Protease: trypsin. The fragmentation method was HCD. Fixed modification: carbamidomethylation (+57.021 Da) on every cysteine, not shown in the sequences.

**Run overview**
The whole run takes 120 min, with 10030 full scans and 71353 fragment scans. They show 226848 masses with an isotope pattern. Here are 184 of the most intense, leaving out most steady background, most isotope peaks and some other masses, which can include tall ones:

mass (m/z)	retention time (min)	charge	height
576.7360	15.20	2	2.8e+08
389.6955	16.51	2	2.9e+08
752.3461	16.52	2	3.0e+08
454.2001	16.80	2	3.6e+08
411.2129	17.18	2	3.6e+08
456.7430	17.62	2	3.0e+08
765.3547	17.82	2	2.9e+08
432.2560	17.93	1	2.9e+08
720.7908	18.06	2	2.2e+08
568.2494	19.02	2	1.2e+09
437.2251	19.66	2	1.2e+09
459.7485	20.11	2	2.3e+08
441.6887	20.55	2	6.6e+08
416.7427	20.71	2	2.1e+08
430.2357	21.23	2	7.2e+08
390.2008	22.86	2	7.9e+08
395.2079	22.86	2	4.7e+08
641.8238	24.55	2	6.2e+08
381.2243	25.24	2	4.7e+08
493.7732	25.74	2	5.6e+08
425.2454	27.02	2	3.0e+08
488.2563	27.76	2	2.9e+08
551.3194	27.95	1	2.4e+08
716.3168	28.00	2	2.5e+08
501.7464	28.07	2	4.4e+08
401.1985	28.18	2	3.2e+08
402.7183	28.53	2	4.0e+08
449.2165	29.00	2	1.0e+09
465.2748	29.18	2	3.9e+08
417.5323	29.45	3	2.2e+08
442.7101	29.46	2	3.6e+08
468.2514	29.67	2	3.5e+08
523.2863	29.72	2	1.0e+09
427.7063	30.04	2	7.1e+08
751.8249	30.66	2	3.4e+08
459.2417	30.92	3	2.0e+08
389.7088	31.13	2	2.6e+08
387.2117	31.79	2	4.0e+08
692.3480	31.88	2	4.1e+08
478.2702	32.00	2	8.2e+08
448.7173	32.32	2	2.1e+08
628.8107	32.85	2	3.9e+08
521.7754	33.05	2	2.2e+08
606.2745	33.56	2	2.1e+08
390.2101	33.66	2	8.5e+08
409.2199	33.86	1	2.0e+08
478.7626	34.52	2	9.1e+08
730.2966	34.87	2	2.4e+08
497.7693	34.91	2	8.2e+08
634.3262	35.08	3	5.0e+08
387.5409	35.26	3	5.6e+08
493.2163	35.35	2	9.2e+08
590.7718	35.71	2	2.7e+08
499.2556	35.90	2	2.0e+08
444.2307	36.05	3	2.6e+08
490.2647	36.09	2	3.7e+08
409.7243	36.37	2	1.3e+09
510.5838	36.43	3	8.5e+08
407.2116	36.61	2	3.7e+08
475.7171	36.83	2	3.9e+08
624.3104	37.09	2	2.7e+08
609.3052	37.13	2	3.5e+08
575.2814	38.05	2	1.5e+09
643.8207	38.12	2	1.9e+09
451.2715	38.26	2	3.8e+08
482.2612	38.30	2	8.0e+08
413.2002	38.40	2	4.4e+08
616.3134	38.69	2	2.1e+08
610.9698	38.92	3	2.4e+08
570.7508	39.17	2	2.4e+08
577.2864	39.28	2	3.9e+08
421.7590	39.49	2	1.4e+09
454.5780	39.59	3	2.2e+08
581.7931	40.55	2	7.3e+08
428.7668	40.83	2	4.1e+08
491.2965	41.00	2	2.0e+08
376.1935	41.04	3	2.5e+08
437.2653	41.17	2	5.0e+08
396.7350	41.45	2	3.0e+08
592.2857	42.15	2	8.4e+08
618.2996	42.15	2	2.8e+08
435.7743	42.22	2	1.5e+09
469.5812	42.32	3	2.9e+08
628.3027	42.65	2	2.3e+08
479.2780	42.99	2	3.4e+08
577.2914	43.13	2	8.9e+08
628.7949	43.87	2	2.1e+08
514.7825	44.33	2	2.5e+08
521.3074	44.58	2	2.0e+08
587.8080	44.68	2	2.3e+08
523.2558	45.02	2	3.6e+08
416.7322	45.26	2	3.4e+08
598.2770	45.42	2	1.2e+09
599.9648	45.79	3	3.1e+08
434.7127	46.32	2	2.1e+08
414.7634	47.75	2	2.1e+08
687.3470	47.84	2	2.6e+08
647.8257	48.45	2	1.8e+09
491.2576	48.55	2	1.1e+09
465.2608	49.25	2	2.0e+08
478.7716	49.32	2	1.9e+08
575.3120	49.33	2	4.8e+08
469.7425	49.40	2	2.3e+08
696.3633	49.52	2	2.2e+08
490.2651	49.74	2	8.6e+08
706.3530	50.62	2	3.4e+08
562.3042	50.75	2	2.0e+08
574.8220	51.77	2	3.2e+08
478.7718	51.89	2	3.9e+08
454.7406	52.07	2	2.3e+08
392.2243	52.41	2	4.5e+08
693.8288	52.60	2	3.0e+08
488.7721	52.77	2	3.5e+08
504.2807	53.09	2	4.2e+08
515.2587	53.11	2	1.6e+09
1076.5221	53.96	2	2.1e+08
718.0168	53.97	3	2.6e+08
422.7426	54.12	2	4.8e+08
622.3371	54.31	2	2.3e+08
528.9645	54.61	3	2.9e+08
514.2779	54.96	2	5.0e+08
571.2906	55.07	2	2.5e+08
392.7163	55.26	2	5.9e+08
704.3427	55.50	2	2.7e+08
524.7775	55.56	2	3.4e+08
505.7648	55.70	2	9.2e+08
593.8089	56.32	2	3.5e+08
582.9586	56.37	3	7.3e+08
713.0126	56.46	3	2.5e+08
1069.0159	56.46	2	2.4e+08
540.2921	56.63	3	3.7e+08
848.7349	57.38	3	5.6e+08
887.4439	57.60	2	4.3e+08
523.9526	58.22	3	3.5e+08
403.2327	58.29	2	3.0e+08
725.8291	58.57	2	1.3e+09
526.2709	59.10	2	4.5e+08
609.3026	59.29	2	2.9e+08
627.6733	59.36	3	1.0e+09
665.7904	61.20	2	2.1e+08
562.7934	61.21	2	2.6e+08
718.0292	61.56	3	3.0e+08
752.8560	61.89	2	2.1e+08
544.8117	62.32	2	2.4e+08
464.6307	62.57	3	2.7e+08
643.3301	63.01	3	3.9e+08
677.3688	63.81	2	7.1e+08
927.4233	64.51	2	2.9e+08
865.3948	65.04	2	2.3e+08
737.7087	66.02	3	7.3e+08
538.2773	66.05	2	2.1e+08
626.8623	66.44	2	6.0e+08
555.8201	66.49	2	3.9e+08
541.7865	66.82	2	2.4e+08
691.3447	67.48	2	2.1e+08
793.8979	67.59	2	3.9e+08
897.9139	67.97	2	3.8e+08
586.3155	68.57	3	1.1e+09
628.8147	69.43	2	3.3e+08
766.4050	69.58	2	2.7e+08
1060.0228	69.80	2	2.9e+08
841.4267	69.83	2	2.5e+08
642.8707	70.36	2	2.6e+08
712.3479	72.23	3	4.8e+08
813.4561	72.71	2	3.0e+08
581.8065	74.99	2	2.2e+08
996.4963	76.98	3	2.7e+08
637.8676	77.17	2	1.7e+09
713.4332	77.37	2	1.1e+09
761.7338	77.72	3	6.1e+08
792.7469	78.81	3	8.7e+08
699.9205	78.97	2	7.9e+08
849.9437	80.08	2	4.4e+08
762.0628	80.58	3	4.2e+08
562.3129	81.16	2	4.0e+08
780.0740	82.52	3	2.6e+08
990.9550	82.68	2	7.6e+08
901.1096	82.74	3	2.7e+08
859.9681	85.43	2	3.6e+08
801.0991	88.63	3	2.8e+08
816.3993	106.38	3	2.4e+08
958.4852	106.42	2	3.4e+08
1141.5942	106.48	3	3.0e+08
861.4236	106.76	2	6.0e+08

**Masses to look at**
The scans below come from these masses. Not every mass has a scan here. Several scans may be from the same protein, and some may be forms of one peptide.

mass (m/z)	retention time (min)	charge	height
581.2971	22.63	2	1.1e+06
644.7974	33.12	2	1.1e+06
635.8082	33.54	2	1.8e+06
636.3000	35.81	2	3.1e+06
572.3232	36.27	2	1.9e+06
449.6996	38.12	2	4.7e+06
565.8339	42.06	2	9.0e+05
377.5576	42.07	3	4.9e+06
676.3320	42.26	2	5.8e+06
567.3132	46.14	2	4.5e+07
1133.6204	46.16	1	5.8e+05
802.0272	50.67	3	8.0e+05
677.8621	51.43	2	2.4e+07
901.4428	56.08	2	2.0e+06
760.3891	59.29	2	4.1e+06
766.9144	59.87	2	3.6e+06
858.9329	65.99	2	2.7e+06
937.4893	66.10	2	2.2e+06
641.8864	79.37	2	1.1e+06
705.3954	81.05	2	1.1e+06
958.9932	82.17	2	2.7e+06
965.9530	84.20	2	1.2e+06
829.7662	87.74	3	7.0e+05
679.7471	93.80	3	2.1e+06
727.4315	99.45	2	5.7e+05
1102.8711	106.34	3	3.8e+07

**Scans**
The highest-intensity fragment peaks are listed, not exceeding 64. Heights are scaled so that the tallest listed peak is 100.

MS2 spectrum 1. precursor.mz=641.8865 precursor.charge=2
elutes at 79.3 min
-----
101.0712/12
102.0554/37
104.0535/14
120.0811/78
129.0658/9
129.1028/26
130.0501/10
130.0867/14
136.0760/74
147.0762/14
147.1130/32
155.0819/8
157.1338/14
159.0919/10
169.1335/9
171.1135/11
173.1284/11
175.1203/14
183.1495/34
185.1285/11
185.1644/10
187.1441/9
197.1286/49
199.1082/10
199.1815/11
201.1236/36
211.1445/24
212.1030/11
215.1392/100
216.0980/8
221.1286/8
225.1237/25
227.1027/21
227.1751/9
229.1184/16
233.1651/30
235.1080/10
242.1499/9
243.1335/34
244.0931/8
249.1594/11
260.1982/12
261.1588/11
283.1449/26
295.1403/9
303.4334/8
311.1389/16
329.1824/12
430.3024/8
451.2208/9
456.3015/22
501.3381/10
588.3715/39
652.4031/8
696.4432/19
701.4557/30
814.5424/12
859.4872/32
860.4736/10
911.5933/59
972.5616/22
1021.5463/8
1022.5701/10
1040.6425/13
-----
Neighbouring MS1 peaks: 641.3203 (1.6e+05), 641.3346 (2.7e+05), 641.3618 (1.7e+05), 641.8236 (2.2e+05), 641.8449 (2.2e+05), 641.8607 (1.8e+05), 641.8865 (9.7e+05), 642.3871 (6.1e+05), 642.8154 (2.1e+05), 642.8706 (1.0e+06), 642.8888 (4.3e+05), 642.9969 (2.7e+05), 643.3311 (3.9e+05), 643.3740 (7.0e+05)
Fragment matches:
147.1130 y1 +K
260.1982 y2 +I
430.3024 y4 +GL
501.3381 y5 +A
588.3715 y6 +S
701.4557 y7 +L
814.5424 y8 +L
911.5933 y9 +P
456.3015 y9(2+)
1040.6425 y10 +E
243.1335 b2 +EI
129.1028 y1-H2O
130.0867 y1-NH3
225.1237 b2-H2O
451.2208 b4-H2O
102.0554 a1
215.1392 a2
216.0980 int(SAG)
242.1499 int(AGL)
329.1824 int(LSAG)
First choice: EIEPLLSAGLIK
Reliability: very high, 99%

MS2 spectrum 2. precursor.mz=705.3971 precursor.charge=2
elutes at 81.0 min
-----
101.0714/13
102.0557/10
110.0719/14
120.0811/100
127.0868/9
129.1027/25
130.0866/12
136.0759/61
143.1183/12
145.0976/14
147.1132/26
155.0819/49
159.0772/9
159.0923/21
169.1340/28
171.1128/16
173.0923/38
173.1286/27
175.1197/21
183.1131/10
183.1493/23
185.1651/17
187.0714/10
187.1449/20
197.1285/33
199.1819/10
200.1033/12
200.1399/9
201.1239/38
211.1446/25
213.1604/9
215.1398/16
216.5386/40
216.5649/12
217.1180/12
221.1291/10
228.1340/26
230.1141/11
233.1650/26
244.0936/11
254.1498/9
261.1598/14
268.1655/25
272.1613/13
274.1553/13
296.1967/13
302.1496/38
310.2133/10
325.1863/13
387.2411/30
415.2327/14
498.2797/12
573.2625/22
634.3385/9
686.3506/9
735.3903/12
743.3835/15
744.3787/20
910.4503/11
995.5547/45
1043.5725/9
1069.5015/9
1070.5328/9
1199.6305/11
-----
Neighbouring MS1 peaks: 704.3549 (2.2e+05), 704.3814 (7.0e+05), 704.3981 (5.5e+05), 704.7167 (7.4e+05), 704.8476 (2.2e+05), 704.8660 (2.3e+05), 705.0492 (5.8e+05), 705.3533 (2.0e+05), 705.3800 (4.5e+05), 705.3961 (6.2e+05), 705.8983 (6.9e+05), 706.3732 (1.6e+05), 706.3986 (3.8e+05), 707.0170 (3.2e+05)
Fragment matches:
573.2625 y6
686.3506 y7 +L
995.5547 y10 +PIV
498.2797 y10(2+)
1199.6305 y12 +GF
211.1446 b2 +LP
268.1655 b3 +G
415.2327 b4 +F
183.1493 a2
387.2411 a4
302.1496 int(PGF)
310.2133 int(PIV)
110.0719 immonium H
120.0811 immonium F
First choice: LPGFPIVLHGSSSV
Reliability: low, 60%

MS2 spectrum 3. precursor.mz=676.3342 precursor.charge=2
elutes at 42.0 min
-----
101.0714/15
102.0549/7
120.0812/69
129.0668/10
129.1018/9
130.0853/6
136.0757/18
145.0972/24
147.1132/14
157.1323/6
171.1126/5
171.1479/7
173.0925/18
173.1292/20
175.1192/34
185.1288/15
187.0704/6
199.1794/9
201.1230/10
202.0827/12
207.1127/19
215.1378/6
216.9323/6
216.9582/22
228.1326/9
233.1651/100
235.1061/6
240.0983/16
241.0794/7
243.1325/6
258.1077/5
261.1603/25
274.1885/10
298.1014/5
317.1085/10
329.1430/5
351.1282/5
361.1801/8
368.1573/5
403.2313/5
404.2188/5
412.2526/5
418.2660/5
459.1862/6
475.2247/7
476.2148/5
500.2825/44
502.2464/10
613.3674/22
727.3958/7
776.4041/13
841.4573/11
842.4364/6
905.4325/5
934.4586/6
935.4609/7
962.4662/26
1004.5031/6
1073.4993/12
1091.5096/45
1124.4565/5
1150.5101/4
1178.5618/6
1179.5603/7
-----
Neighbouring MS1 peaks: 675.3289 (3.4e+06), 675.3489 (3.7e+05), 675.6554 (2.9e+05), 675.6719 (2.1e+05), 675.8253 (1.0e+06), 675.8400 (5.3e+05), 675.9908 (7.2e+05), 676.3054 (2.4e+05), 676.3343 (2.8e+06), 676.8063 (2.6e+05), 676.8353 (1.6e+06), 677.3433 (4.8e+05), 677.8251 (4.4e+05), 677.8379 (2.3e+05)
Fragment matches:
175.1192 y1 +R
403.2313 y3 +LD
500.2825 y4 +P
613.3674 y5 +I
842.4364 y7 +NN[Deamidated]
1179.5603 y10 +SSY
173.0925 b2 +TA
329.1430 b4-H2O
145.0972 a2
136.0757 immonium Y
First choice: TASSYNN[Deamidated]IPLDR
Reliability: low, 40%
Lower-ranked matches: TASSYNNIPLDR at M+1 - very low, 30%; TASSYN[Deamidated]NIPLDR - very low, 20%

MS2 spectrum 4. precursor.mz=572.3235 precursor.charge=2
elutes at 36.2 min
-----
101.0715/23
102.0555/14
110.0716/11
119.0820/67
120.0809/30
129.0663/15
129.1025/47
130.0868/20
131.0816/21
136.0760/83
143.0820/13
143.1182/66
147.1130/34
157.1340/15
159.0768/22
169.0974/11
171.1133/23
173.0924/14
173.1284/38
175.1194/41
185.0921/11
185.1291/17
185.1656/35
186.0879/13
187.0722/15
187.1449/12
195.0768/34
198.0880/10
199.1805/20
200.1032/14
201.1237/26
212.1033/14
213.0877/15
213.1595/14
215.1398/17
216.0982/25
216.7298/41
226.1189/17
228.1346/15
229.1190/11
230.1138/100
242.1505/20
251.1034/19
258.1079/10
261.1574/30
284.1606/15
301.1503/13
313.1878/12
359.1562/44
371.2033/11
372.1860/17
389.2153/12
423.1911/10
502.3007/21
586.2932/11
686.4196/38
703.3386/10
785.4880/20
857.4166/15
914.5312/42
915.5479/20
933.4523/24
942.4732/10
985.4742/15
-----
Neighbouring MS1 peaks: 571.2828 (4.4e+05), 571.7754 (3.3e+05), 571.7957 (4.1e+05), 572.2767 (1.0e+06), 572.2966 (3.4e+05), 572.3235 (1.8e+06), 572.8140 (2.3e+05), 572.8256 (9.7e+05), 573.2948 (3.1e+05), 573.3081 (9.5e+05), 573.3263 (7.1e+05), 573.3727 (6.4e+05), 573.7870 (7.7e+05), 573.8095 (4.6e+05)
Fragment matches:
147.1130 y1 +K
261.1574 y2 +N
389.2153 y3 +Q
502.3007 y4 +L
686.4196 y6 +IA
785.4880 y7 +V
914.5312 y8 +E
230.1138 b2 +TQ
359.1562 b3 +E
129.1025 y1-H2O
130.0868 y1-NH3
371.2033 y3-H2O
372.1860 y3-NH3
212.1033 b2-H2O
213.0877 b2-NH3
313.1878 int(ALQ)
101.0715 immonium Q
102.0555 immonium E
First choice: TQEVIALQNK
Reliability: very high, 99%

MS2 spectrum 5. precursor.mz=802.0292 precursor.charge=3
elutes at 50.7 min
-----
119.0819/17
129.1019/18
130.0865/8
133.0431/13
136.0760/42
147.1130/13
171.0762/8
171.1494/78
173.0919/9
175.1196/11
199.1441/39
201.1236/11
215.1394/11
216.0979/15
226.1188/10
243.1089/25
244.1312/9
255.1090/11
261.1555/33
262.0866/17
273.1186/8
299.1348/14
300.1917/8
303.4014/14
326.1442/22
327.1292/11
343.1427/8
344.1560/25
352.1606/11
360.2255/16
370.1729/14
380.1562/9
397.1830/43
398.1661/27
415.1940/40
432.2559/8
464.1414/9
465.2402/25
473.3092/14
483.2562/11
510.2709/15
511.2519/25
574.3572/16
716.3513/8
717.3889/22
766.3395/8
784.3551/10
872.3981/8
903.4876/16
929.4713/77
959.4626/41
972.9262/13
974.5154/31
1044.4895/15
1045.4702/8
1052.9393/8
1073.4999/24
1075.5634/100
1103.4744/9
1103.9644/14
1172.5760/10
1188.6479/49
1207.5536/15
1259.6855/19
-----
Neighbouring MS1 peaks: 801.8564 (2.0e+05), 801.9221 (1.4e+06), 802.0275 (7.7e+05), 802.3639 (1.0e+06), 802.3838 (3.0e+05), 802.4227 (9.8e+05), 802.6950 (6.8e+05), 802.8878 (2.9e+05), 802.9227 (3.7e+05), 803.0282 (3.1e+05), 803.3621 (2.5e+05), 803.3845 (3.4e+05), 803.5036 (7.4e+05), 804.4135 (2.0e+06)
Fragment matches:
147.1130 y1 +K
432.2559 y3 +RE
717.3889 y6 +GID
929.4713 y8 +PD
465.2402 y8(2+)
1044.4895 y9 +D
1207.5536 y10 +Y
972.9262 y17(2+)
1052.9393 y18(2+) +C
1103.4744 y19(2+) +T
199.1441 b2 +VV
300.1917 b3 +T
129.1019 y1-H2O
130.0865 y1-NH3
171.1494 a2
464.1414 int(TCSD)
133.0431 immonium C(cam)
136.0760 immonium Y
First choice: VVTCSDSDGYIYDPDGIDREK
Reliability: high, 90%

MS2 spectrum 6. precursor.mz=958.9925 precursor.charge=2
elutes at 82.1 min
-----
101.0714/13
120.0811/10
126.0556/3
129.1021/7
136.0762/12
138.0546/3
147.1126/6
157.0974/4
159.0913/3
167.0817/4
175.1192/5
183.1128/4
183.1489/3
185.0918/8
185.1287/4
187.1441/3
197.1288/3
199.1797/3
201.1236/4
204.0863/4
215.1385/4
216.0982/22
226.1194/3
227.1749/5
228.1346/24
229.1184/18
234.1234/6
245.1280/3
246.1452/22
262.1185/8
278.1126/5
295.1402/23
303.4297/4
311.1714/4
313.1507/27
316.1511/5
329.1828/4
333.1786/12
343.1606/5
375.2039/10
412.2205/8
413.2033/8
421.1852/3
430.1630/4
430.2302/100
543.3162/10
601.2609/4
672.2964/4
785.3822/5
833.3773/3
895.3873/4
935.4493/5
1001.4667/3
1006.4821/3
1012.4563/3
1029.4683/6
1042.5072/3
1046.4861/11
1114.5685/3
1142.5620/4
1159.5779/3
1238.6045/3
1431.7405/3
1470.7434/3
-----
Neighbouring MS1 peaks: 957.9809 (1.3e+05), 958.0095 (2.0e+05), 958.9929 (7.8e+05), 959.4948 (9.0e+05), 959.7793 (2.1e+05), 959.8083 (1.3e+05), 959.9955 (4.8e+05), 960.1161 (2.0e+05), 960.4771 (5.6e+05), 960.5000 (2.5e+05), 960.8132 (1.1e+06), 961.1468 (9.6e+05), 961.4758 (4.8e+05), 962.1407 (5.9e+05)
Fragment matches:
246.1452 y2 +QV
333.1786 y3 +S
430.2302 y4 +P
543.3162 y5 +I
262.1185 b2 +NF
375.2039 b3 +L
833.3773 b8
1046.4861 b10 +NV
1159.5779 b11 +I
228.1346 y2-H2O
229.1184 y2-NH3
316.1511 y3-NH3
412.2205 y4-H2O
413.2033 y4-NH3
1029.4683 b10-NH3
1142.5620 b11-NH3
234.1234 a2
157.0974 int(PS-CO)
167.0817 int(PS-H2O)
183.1128 int(IS-H2O)
185.0918 int(PS)
185.1287 int(LA)
201.1236 int(IS)
216.0982 int(SQ)
295.1402 int(PSQ-H2O)
311.1714 int(ISQ-H2O)
313.1507 int(PSQ)
329.1828 int(ISQ)
101.0714 immonium Q
120.0811 immonium F
First choice: NFLAGSQDNVISQIPSQV
Reliability: very high, 99%

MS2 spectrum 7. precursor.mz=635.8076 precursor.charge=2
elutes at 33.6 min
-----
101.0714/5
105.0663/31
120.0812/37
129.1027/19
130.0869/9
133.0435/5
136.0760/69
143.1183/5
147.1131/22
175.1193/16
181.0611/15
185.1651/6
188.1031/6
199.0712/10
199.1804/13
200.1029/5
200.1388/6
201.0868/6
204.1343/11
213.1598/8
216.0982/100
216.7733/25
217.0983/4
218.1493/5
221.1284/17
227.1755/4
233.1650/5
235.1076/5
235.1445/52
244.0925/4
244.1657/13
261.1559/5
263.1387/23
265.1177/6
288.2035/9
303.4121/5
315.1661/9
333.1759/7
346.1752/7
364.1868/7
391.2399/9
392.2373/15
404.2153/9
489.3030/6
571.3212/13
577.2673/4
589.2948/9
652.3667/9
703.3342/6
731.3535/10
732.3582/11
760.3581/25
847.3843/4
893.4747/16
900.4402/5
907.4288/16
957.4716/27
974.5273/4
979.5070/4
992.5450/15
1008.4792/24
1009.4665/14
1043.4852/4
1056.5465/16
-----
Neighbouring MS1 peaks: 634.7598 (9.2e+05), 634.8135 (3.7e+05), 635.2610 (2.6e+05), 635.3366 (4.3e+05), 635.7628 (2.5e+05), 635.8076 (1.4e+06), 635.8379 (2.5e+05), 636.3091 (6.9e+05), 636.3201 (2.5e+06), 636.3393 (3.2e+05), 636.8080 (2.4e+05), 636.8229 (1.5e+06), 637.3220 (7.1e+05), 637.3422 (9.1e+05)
Fragment matches:
147.1131 y1 +K
204.1343 y2 +G
333.1759 y3 +E
404.2153 y4 +A
589.2948 y6 +GQ
703.3342 y7 +N
760.3581 y8 +G
907.4288 y9 +F
1008.4792 y10 +T
263.1387 b2 +VY
364.1868 b3 +T
129.1027 y1-H2O
130.0869 y1-NH3
315.1661 y3-H2O
577.2673 y11-H2O(2+)
346.1752 b3-H2O
235.1445 a2
101.0714 immonium Q
120.0812 immonium F
136.0760 immonium Y
First choice: VYTFGNGQAEGK
Reliability: very high, 99%

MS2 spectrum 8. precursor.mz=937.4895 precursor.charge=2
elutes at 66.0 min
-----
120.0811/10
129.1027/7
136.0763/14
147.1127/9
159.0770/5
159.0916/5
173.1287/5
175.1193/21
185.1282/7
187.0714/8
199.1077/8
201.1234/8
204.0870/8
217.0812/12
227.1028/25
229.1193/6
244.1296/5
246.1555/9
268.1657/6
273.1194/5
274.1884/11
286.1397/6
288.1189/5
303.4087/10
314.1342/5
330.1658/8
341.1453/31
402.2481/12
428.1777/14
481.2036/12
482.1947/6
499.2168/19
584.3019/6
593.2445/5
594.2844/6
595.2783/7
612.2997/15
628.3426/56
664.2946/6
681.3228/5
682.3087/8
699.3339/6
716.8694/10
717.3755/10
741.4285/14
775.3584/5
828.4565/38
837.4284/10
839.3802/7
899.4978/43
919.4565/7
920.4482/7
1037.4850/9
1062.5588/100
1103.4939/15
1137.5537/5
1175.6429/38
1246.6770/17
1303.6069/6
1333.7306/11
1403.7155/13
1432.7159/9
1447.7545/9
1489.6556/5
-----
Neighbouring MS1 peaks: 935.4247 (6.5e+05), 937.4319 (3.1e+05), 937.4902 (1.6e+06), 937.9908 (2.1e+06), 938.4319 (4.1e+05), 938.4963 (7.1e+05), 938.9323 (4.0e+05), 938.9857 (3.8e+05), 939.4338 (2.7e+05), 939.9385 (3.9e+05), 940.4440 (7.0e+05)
Fragment matches:
175.1193 y1 +R
246.1555 y2 +A
402.2481 y4 +GV
628.3426 y6 +PE
741.4285 y7 +L
828.4565 y8 +S
899.4978 y9 +A
1062.5588 y10 +Y
1175.6429 y11 +I
1246.6770 y12 +A
1447.7545 y14 +NS
837.4284 y16(2+) +PE
201.1234 b2 +LS
699.3339 b7
681.3228 b7-H2O
682.3087 b7-NH3
173.1287 a2
159.0770 int(SA)
185.1282 int(AI)
187.0714 int(EG)
199.1077 int(PE-CO)
227.1028 int(PE)
273.1194 int(NSA)
286.1397 int(EGV)
314.1342 int(SPE)
341.1453 int(PEN)
428.1777 int(SPEN)
499.2168 int(PENSA)
612.2997 int(PENSAI)
136.0763 immonium Y
First choice: LSPENSAIYASLPEGVAR
Reliability: very high, 99%

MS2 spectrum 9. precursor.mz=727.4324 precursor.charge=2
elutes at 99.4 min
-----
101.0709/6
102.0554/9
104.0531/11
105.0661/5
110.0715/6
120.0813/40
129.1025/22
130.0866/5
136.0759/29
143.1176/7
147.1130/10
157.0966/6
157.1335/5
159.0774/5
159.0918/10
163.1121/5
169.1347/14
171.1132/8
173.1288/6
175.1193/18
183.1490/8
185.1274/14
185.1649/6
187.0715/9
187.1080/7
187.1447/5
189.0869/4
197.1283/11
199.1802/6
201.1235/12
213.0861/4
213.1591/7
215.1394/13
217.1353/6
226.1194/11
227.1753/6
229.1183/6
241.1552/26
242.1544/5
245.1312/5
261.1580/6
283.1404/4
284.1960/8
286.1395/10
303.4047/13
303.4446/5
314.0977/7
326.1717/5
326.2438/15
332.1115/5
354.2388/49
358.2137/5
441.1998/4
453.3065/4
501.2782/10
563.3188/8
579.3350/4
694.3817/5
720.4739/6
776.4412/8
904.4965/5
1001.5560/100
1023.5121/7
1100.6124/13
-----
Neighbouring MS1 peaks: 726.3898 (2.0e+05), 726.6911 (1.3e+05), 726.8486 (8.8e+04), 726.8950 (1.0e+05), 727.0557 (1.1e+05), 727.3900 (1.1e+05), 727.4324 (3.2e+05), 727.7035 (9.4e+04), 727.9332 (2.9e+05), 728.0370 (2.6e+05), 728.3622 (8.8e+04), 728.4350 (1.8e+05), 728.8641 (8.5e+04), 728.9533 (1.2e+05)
Fragment matches:
175.1193 y1 +R
776.4412 y7
904.4965 y8 +Q
1001.5560 y9 +P
501.2782 y9(2+)
1100.6124 y10 +V
241.1552 b2 +[Formyl]-VL
354.2388 b3 +I
453.3065 b4 +V
213.1591 a2
326.2438 a3
143.1176 int(VA-CO)
169.1347 int(VP-CO)
171.1132 int(VA)
197.1283 int(VP)
199.1802 int(LI-CO)
226.1194 int(PQ)
227.1753 int(LI)
101.0709 immonium Q
120.0813 immonium F
First choice: [Formyl]-VLIVPQNFVVAAR
Reliability: high, 85%

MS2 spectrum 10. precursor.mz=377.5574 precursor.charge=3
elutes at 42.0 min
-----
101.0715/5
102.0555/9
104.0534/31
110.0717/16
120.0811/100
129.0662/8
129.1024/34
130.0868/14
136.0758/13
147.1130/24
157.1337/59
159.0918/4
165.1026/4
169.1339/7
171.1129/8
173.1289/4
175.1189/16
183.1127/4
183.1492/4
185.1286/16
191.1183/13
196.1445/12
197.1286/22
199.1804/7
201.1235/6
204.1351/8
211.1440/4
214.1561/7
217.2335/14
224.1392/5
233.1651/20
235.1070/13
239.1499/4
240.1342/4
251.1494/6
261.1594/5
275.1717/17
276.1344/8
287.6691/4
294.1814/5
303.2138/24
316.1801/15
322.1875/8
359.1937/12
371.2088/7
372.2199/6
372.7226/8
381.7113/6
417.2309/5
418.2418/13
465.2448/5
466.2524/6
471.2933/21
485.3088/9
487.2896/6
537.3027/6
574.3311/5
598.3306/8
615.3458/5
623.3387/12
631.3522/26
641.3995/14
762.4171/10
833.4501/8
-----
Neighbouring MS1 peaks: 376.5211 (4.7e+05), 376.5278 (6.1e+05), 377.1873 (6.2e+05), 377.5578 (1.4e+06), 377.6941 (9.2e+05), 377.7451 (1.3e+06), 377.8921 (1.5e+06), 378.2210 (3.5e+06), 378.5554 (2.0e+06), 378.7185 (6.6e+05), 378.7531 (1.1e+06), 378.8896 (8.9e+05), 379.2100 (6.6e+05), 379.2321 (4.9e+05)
Fragment matches:
147.1130 y1 +K
359.1937 y3 +PD
487.2896 y4 +K
615.3458 y5 +Q
762.4171 y6 +F
381.7113 y6(2+)
833.4501 y7 +A
417.2309 y7(2+)
185.1286 b2 +AI
129.1024 y1-H2O
130.0868 y1-NH3
157.1337 a2
101.0715 immonium Q
120.0811 immonium F
First choice: AILAFQKPDK
Reliability: very high, 99%

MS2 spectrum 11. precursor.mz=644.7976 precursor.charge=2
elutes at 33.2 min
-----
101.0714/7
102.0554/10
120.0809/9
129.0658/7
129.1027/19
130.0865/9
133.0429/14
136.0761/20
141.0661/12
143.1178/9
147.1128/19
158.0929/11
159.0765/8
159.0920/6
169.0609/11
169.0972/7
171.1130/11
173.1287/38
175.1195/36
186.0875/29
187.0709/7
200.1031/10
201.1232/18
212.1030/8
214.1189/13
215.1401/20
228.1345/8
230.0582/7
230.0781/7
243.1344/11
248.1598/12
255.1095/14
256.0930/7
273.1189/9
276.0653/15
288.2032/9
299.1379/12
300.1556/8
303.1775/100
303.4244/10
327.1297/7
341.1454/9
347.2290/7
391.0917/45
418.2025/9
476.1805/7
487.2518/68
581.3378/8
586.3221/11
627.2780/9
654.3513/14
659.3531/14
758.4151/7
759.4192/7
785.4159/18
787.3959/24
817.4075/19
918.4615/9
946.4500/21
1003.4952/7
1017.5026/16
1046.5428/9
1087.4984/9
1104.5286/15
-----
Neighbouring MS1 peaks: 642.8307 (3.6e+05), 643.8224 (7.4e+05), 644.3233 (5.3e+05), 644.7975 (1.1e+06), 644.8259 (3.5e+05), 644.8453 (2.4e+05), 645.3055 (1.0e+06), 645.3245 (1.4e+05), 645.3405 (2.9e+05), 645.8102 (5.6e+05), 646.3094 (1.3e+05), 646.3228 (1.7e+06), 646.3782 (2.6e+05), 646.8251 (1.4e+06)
Fragment matches:
147.1128 y1 +K
487.2518 y4 +PNE
586.3221 y5 +V
785.4159 y7 +AQ
276.0653 b2 +CD
391.0917 b3 +D
129.1027 y1-H2O
130.0865 y1-NH3
133.0429 a1
300.1556 int(DLA)
341.1454 int(PNE)
101.0714 immonium Q
102.0554 immonium E
First choice: CDDLAQVPNEK
Reliability: very high, 99%

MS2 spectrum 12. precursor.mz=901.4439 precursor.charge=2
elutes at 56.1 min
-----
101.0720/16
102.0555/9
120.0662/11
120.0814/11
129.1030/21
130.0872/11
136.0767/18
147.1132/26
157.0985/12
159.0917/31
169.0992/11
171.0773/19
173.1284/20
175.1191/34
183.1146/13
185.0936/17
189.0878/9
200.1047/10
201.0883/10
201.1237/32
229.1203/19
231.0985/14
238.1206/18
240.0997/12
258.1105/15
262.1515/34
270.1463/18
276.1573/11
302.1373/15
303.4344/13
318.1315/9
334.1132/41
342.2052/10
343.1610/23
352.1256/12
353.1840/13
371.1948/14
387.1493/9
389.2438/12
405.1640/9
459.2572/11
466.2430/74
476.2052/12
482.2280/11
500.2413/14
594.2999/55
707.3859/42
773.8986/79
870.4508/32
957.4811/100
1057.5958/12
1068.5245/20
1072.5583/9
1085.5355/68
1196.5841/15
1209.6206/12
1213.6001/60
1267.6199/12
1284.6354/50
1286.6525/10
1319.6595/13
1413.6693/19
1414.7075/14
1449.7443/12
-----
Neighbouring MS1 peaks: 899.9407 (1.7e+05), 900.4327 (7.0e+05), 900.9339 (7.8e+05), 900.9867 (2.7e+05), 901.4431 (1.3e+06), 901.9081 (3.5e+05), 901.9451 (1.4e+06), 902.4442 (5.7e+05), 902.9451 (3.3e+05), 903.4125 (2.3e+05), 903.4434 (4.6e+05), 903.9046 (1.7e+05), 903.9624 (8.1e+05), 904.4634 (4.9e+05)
Fragment matches:
175.1191 y1 +R
262.1515 y2 +S
466.2430 y4 +GF
594.2999 y5 +Q
707.3859 y6 +L
870.4508 y7 +Y
957.4811 y8 +S
1085.5355 y9 +Q
1213.6001 y10 +Q
1284.6354 y11 +A
1413.6693 y12 +E
201.1237 b2 +LS
1267.6199 y11-NH3
183.1146 b2-H2O
270.1463 b3-H2O
371.1948 b4-H2O
500.2413 b5-H2O
173.1284 a2
171.0773 int(ST-H2O)
189.0878 int(ST)
200.1047 int(AQ)
201.0883 int(EA)
231.0985 int(TE)
302.1373 int(TEA)
318.1315 int(STE)
405.1640 int(SSTE)
101.0720 immonium Q
102.0555 immonium E
120.0814 immonium F
136.0767 immonium Y
First choice: LSSTEAQQSYLQGFSR
Reliability: very high, 99%

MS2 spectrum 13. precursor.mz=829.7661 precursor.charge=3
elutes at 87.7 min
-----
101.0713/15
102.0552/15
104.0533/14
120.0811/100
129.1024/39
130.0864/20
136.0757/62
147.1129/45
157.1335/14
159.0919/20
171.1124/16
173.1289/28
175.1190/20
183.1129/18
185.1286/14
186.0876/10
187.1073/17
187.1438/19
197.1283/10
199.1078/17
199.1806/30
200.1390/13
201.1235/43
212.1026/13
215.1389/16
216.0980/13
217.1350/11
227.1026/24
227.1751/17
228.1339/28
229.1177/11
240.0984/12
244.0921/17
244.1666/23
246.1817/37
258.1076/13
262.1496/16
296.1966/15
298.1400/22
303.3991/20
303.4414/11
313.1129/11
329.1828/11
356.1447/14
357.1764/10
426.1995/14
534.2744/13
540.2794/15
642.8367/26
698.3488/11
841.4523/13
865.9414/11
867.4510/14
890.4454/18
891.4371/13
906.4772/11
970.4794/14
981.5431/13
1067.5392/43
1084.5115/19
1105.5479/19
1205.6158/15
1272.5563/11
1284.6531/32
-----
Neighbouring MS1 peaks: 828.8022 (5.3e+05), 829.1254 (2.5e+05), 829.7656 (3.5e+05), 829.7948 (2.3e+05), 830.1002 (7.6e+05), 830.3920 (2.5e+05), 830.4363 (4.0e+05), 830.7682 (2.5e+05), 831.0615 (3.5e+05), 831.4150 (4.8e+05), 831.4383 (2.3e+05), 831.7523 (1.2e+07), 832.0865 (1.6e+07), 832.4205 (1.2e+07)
Fragment matches:
147.1129 y1 +K
246.1817 y2 +V
1284.6531 y11
642.8367 y11(2+)
865.9414 y15(2+)
201.1235 b2 +VT
129.1024 y1-H2O
130.0864 y1-NH3
698.3488 y12-H2O(2+)
183.1129 b2-H2O
296.1966 b3-H2O
173.1289 a2
329.1828 int(TLN)
357.1764 int(LNE)
102.0552 immonium E
120.0811 immonium F
136.0757 immonium Y
First choice: VTLNESIFGIEPNDHAIYLDVK
Reliability: low, 60%

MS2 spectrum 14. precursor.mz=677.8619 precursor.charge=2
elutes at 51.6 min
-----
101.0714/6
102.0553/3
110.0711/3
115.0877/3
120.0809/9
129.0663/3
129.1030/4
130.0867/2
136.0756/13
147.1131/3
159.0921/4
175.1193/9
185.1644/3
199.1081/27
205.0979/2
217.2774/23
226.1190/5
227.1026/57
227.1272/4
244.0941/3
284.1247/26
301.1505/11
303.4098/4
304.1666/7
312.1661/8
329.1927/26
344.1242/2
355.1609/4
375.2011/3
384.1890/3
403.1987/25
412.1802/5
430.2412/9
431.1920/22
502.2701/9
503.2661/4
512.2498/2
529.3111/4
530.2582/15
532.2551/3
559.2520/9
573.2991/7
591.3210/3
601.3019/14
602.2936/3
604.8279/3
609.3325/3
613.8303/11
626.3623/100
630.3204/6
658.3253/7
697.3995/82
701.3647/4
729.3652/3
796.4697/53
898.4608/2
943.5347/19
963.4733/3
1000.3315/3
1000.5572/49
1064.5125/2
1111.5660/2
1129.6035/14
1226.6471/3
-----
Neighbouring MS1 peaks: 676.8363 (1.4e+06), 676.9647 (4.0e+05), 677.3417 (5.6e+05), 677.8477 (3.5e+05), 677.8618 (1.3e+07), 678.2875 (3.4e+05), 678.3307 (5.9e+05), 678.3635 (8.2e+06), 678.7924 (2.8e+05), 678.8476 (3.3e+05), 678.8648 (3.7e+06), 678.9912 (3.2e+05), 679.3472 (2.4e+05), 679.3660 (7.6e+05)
Fragment matches:
175.1193 y1 +R
329.1927 y3 +PG
430.2412 y4 +T
529.3111 y5 +V
626.3623 y6 +P
697.3995 y7 +A
796.4697 y8 +V
943.5347 y9 +F
1000.5572 y10 +G
1129.6035 y11 +E
1226.6471 y12 +P
613.8303 y12(2+)
129.0663 b2 +GA
226.1190 b3 +P
355.1609 b4 +E
412.1802 b5 +G
559.2520 b6 +F
658.3253 b7 +V
729.3652 b8 +A
312.1661 y3-NH3
609.3325 y6-NH3
604.8279 y12-H2O(2+)
101.0714 a2
384.1890 a5
630.3204 a7
701.3647 a8
199.1081 int(TP)
205.0979 int(GF)
227.1026 int(PE)
284.1247 int(PEG)
304.1666 int(GFV)
375.2011 int(GFVA)
431.1920 int(PEGF)
530.2582 int(PEGFV)
601.3019 int(PEGFVA)
102.0553 immonium E
120.0809 immonium F
First choice: GAPEGFVAPVTPGR
Reliability: very high, 99%

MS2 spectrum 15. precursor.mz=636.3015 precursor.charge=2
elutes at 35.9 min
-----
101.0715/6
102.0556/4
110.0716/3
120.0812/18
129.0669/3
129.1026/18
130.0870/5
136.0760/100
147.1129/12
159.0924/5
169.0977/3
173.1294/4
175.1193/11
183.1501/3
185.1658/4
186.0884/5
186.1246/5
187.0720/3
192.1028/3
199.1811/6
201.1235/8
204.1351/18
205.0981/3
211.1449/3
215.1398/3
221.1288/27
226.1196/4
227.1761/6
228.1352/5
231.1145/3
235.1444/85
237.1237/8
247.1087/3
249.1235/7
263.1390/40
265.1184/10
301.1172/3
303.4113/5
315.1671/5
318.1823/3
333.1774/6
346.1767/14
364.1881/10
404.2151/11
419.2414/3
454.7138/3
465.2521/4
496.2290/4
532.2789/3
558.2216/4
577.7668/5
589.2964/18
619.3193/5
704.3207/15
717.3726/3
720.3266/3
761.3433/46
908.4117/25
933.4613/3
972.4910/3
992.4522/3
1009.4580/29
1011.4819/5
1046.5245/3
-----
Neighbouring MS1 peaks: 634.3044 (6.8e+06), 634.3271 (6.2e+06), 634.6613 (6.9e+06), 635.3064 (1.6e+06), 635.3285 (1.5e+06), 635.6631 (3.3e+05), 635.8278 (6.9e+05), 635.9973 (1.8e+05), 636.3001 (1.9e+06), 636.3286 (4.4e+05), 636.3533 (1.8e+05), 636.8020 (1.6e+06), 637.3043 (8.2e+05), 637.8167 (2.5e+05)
Against scan 7, the neutral mass is about 0.99 Da heavier. Recurring here: that scan's b2, b3, y1, y2, y3, y4 and y6. Moved by the same mass: that scan's y7 to 704.3207, y8 to 761.3433, y9 to 908.4117, y10 to 1009.4580.
Fragment matches:
147.1129 y1 +K
204.1351 y2 +G
333.1774 y3 +E
404.2151 y4 +A
532.2789 y5 +Q
589.2964 y6 +G
704.3207 y7 +N[Deamidated]
761.3433 y8 +G
908.4117 y9 +F
454.7138 y9(2+)
1009.4580 y10 +T
263.1390 b2 +VY
364.1881 b3 +T
129.1026 y1-H2O
130.0870 y1-NH3
186.1246 y2-H2O
315.1671 y3-H2O
496.2290 y10-H2O(2+)
577.7668 y11-H2O(2+)
346.1767 b3-H2O
235.1444 a2
186.0884 int(GQ)
187.0720 int(EG)
205.0981 int(FG)
221.1288 int(TF-CO)
231.1145 int(TF-H2O)
237.1237 int(YT-CO)
247.1087 int(YT-H2O)
249.1235 int(TF)
265.1184 int(YT)
301.1172 int(N[Deamidated]GQ)
101.0715 immonium Q
102.0556 immonium E
120.0812 immonium F
136.0760 immonium Y
First choice: VYTFGN[Deamidated]GQAEGK
Reliability: very high, 99%

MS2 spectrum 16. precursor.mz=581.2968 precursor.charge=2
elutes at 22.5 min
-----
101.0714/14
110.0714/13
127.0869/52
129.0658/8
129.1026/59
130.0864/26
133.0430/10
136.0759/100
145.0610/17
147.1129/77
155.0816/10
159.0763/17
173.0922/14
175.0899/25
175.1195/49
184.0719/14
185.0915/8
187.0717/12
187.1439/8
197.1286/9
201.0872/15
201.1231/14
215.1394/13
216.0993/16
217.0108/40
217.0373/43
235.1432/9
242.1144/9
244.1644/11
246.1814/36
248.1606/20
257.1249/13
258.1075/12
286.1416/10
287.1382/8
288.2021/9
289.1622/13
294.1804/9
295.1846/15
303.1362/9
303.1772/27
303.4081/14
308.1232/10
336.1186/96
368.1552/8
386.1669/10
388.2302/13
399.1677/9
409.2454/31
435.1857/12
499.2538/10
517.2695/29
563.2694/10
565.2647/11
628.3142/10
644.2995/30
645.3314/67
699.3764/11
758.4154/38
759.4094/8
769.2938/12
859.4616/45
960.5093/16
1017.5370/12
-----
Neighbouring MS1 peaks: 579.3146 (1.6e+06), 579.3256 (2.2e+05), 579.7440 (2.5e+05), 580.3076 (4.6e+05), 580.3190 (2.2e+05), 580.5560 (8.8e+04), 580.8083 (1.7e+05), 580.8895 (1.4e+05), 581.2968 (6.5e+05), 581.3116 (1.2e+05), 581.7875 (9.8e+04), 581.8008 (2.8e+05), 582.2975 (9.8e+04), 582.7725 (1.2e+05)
Fragment matches:
175.1195 y1 +R
289.1622 y2 +N
388.2302 y3 +V
758.4154 y6 +IQE
859.4616 y7 +T
960.5093 y8 +T
1017.5370 y9 +G
145.0610 b2 +GS
517.2695 b6
645.3314 b7 +Q
628.3142 y5-NH3
184.0719 b3-H2O
386.1669 b5-H2O
499.2538 b6-H2O
101.0714 immonium Q
First choice: GSGTTIQEVNR
Reliability: very high, 99%

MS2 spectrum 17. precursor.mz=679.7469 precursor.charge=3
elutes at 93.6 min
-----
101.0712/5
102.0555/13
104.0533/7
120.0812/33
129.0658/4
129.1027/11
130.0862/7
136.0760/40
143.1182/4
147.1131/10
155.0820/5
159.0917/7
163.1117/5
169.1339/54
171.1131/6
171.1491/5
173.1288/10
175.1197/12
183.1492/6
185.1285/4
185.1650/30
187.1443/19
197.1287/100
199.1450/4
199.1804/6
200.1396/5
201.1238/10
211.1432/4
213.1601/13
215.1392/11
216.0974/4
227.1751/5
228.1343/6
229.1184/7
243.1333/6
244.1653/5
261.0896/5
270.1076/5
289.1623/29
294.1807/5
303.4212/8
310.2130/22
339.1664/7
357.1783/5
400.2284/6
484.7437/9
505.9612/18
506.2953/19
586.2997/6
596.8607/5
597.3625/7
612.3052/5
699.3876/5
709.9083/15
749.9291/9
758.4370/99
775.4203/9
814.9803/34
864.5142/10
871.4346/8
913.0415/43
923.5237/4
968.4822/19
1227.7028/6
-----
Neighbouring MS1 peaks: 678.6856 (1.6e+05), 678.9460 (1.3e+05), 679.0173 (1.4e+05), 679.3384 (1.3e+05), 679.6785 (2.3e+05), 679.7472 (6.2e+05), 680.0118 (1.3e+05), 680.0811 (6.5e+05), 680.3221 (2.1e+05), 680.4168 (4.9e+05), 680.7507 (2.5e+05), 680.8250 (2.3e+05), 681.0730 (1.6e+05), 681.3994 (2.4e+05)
Fragment matches:
175.1197 y1 +R
289.1623 y3 +GG
923.5237 y9
596.8607 y11(2+) +LR
709.9083 y13(2+) +PE
758.4370 y14(2+) +P
814.9803 y15(2+) +I
864.5142 y16(2+) +V
913.0415 y17(2+) +P
213.1601 b2 +IV
310.2130 b3 +P
749.9291 y14-NH3(2+)
185.1650 a2
102.0555 immonium E
597.3625 y11(2+) 13C
First choice: IVPVIPPELRPLVPLDGGR
Reliability: very high, 99%

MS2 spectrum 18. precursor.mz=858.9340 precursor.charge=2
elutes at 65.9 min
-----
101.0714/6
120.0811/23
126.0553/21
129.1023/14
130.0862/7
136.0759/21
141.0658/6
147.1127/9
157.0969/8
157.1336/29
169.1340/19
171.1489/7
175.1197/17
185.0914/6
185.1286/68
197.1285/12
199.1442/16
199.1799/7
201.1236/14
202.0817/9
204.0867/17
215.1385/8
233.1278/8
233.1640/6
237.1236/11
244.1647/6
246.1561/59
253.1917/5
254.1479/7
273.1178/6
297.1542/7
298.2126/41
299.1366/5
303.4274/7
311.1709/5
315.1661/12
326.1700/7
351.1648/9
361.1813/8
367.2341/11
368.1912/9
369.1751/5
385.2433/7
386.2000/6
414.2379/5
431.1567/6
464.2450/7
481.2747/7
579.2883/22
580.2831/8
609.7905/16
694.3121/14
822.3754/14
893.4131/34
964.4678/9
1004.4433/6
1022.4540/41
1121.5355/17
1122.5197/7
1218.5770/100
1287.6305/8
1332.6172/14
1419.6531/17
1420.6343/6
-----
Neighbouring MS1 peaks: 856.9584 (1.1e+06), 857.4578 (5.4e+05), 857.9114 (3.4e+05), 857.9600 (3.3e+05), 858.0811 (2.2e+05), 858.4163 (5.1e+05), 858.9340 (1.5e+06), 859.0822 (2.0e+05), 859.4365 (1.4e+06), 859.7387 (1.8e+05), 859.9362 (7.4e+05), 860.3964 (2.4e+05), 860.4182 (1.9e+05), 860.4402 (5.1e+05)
Fragment matches:
175.1197 y1 +R
246.1561 y2 +A
361.1813 y3 +D
579.2883 y5 +AF
694.3121 y6 +D
822.3754 y7 +Q
893.4131 y8 +A
1022.4540 y9 +E
1218.5770 y11 +PV
609.7905 y11(2+)
1332.6172 y12 +N
1419.6531 y13 +S
185.1286 b2 +AL
298.2126 b3 +L
385.2433 b4 +S
1004.4433 y9-H2O
367.2341 b4-H2O
481.2747 b5-H2O
157.1336 a2
169.1340 int(PV-CO)
197.1285 int(PV)
201.1236 int(LS)
202.0817 int(SN)
297.1542 int(LSN-H2O)
299.1366 int(SNP)
311.1709 int(NPV)
315.1661 int(LSN)
326.1700 int(PVE)
101.0714 immonium Q
120.0811 immonium F
First choice: ALLSNPVEAQDAFDAR
Reliability: very high, 99%

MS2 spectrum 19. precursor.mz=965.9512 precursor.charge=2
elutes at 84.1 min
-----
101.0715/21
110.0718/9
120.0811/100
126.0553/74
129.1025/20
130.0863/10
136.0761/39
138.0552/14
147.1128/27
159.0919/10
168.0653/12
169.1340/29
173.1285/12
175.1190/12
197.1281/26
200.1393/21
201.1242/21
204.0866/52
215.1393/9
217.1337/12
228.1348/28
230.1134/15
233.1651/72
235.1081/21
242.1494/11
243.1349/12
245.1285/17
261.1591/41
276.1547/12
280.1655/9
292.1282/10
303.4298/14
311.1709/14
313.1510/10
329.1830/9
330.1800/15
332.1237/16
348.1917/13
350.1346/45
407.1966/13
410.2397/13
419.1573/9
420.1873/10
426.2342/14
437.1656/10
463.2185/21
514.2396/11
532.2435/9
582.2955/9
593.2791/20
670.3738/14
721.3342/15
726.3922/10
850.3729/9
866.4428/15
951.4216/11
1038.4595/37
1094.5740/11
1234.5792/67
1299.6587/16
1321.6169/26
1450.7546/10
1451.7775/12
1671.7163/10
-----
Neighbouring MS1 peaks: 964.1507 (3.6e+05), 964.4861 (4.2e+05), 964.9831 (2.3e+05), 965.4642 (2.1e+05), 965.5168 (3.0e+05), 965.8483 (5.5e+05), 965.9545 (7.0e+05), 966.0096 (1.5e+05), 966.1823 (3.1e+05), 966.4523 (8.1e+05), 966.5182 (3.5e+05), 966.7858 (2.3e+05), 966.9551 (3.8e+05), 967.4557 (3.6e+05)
Fragment matches:
147.1128 y1 +K
276.1547 y2 +E
407.1966 y3 +M
593.2791 y4 +W
721.3342 y5 +Q
850.3729 y6 +E
951.4216 y7 +T
1038.4595 y8 +S
1234.5792 y10 +PV
1321.6169 y11 +S
261.1591 b2 +LF
348.1917 b3 +S
463.2185 b4 +D
129.1025 y1-H2O
130.0863 y1-NH3
330.1800 b3-H2O
233.1651 a2
332.1237 int(FSD-H2O)
350.1346 int(FSD)
437.1656 int(SDFS)
101.0715 immonium Q
120.0811 immonium F
159.0919 immonium W
First choice: LFSDFSPVSTEQWMEK
Reliability: very high, 99%

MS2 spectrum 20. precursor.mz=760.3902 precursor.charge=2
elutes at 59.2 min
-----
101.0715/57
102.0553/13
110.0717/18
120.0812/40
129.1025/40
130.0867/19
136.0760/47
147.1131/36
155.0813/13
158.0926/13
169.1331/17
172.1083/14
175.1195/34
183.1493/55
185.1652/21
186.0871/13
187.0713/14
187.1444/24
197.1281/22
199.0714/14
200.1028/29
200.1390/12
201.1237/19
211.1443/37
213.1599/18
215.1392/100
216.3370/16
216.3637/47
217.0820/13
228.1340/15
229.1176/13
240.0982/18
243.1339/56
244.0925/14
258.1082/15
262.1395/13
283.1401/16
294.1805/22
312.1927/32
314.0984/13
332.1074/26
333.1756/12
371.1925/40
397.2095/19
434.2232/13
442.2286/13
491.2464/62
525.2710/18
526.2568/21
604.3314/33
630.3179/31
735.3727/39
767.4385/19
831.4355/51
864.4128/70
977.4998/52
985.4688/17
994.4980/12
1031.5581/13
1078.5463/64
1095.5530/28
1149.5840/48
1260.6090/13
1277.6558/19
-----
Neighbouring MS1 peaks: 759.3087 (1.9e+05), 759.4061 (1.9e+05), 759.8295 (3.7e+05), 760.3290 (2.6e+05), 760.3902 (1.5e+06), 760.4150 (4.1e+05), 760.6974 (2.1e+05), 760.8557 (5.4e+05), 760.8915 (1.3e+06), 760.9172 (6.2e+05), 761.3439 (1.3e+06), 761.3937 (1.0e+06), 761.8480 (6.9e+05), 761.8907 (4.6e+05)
Fragment matches:
147.1131 y1 +K
262.1395 y2 +D
333.1756 y3 +A
434.2232 y4 +T
491.2464 y5 +G
604.3314 y6 +L
735.3727 y7 +M
864.4128 y8 +E
977.4998 y9 +I
1078.5463 y10 +T
1149.5840 y11 +A
243.1339 b2 +LE
371.1925 b3 +Q
442.2286 b4 +A
129.1025 y1-H2O
130.0867 y1-NH3
1260.6090 y12-NH3
630.3179 y12-H2O(2+)
525.2710 b5-H2O
526.2568 b5-NH3
215.1392 a2
172.1083 int(QA-CO)
187.0713 int(AD)
200.1028 int(QA)
240.0982 int(EQ-H2O)
258.1082 int(EQ)
101.0715 immonium Q
102.0553 immonium E
First choice: LEQATIEMLGTADK
Reliability: very high, 99%

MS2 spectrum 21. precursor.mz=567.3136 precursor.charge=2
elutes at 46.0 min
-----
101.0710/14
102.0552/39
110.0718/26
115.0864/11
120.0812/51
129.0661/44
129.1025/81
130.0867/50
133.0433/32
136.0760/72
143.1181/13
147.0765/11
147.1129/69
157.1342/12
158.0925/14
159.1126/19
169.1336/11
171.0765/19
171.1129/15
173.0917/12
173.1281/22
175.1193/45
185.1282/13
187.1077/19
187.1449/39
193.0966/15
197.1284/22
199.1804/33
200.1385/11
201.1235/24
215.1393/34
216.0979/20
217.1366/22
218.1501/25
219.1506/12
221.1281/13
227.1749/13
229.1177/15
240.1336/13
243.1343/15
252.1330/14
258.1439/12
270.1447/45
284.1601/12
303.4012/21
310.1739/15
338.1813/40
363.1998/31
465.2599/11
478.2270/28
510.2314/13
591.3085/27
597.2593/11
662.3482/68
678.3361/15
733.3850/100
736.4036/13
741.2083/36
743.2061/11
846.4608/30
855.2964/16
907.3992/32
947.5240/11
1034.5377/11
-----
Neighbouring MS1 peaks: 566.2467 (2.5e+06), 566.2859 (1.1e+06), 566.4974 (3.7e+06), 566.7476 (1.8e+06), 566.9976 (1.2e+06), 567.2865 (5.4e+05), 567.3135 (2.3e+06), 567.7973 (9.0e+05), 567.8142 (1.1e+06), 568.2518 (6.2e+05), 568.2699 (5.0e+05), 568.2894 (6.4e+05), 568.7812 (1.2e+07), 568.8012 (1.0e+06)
Fragment matches:
175.1193 y1 +R
363.1998 y3 +ST
478.2270 y4 +D
591.3085 y5 +L
662.3482 y6 +A
733.3850 y7 +A
846.4608 y8 +L
947.5240 y9 +T
187.1077 b2 +VS
158.0925 y1-NH3
465.2599 y9-H2O(2+)
270.1447 b3-H2O
159.1126 a2
First choice: VSTLAALDSTR
Reliability: very high, 99%

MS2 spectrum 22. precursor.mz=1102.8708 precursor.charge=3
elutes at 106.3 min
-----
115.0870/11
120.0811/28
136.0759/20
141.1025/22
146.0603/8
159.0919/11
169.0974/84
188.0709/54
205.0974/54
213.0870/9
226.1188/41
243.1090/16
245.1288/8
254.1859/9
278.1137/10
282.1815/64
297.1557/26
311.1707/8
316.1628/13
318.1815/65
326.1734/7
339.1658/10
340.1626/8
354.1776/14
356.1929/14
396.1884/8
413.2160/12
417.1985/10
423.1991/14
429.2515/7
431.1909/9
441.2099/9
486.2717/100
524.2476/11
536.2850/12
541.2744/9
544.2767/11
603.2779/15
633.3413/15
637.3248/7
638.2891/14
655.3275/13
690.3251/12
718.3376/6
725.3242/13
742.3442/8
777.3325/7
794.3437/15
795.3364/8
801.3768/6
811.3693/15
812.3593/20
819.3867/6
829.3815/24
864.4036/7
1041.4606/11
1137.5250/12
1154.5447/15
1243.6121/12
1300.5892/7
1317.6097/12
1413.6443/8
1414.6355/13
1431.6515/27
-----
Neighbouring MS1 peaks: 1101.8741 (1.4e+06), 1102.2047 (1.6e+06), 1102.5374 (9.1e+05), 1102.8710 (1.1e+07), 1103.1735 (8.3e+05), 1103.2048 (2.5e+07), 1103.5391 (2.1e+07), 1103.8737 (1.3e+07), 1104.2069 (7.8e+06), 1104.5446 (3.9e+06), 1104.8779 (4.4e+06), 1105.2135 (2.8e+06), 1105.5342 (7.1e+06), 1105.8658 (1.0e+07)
Fragment matches:
205.0974 y1 +W
318.1815 y2 +L
486.2717 y4 +PA
633.3413 y5 +F
243.1090 b2 +QN
356.1929 b3 +I
413.2160 b4 +G
541.2744 b5 +Q
742.3442 b7 +NS
829.3815 b8 +S
1041.4606 b10 +PD
1154.5447 b11 +I
1317.6097 b12 +Y
1431.6515 b13 +N
339.1658 b3-NH3
396.1884 b4-NH3
524.2476 b5-NH3
638.2891 b6-NH3
725.3242 b7-NH3
811.3693 b8-H2O
812.3593 b8-NH3
1137.5250 b11-NH3
1300.5892 b12-NH3
1413.6443 b13-H2O
1414.6355 b13-NH3
141.1025 int(PA-CO)
169.0974 int(PA)
213.0870 int(PD)
226.1188 int(PQ)
245.1288 int(FP)
278.1137 int(YN)
282.1815 int(PAL)
297.1557 int(PQA)
326.1734 int(PDI)
340.1626 int(NPQ)
354.1776 int(PQAG)
417.1985 int(TSLD)
429.2515 int(FPAL)
431.1909 int(DFPA)
441.2099 int(PQAGS)
603.2779 int(PDIYN)
120.0811 immonium F
136.0759 immonium Y
159.0919 immonium W
First choice: QNIGQNSSPDIYNPQAGSITTATSLDFPALW
Reliability: very high, 99%

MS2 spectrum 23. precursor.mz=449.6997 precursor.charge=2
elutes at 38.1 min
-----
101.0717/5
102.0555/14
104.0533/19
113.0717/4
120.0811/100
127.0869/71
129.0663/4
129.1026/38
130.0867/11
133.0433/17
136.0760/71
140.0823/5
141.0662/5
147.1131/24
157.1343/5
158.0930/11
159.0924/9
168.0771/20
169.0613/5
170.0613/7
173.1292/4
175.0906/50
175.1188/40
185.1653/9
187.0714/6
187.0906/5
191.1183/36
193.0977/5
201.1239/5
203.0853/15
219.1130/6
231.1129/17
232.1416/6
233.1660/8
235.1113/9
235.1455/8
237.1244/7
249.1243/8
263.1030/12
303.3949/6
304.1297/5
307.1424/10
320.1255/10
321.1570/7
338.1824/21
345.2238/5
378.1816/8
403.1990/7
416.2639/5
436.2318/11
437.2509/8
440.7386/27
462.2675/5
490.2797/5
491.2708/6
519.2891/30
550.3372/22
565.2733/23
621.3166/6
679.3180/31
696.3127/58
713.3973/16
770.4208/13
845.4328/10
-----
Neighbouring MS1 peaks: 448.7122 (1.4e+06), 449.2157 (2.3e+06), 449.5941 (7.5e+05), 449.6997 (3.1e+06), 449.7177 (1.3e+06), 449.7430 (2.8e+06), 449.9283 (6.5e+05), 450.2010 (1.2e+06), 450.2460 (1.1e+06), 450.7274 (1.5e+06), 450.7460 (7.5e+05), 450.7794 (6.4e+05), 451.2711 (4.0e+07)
Fragment matches:
175.1188 y1 +R
436.2318 y3 +NF
565.2733 y4 +E
696.3127 y5 +M
203.0853 b2 +AM
158.0930 y1-NH3
175.0906 a2
102.0555 immonium E
104.0533 immonium M
120.0811 immonium F
First choice: AMMENFR
Reliability: high, 95%

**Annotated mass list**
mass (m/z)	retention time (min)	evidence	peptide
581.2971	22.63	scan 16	GSGTTIQEVNR
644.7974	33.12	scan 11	CDDLAQVPNEK
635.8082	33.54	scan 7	VYTFGNGQAEGK
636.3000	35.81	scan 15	VYTFGN[Deamidated]GQAEGK
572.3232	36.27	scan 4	TQEVIALQNK
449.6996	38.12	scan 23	AMMENFR
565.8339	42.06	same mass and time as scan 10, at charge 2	AILAFQKPDK
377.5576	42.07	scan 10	AILAFQKPDK
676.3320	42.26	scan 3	TASSYNN[Deamidated]IPLDR (modification uncertain)
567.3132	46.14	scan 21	VSTLAALDSTR
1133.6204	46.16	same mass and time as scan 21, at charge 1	VSTLAALDSTR
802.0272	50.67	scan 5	VVTCSDSDGYIYDPDGIDREK
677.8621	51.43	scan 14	GAPEGFVAPVTPGR
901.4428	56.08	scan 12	LSSTEAQQSYLQGFSR
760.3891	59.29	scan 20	LEQATIEMLGTADK
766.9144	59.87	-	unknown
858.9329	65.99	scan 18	ALLSNPVEAQDAFDAR
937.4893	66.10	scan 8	LSPENSAIYASLPEGVAR
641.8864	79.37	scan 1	EIEPLLSAGLIK
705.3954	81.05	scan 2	LPGFPIVLHGSSSV (uncertain)
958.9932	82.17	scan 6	NFLAGSQDNVISQIPSQV
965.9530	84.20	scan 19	LFSDFSPVSTEQWMEK
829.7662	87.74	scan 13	VTLNESIFGIEPNDHAIYLDVK (uncertain)
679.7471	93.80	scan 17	IVPVIPPELRPLVPLDGGR
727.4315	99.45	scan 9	[Formyl]-VLIVPQNFVVAAR
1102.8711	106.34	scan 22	QNIGQNSSPDIYNPQAGSITTATSLDFPALW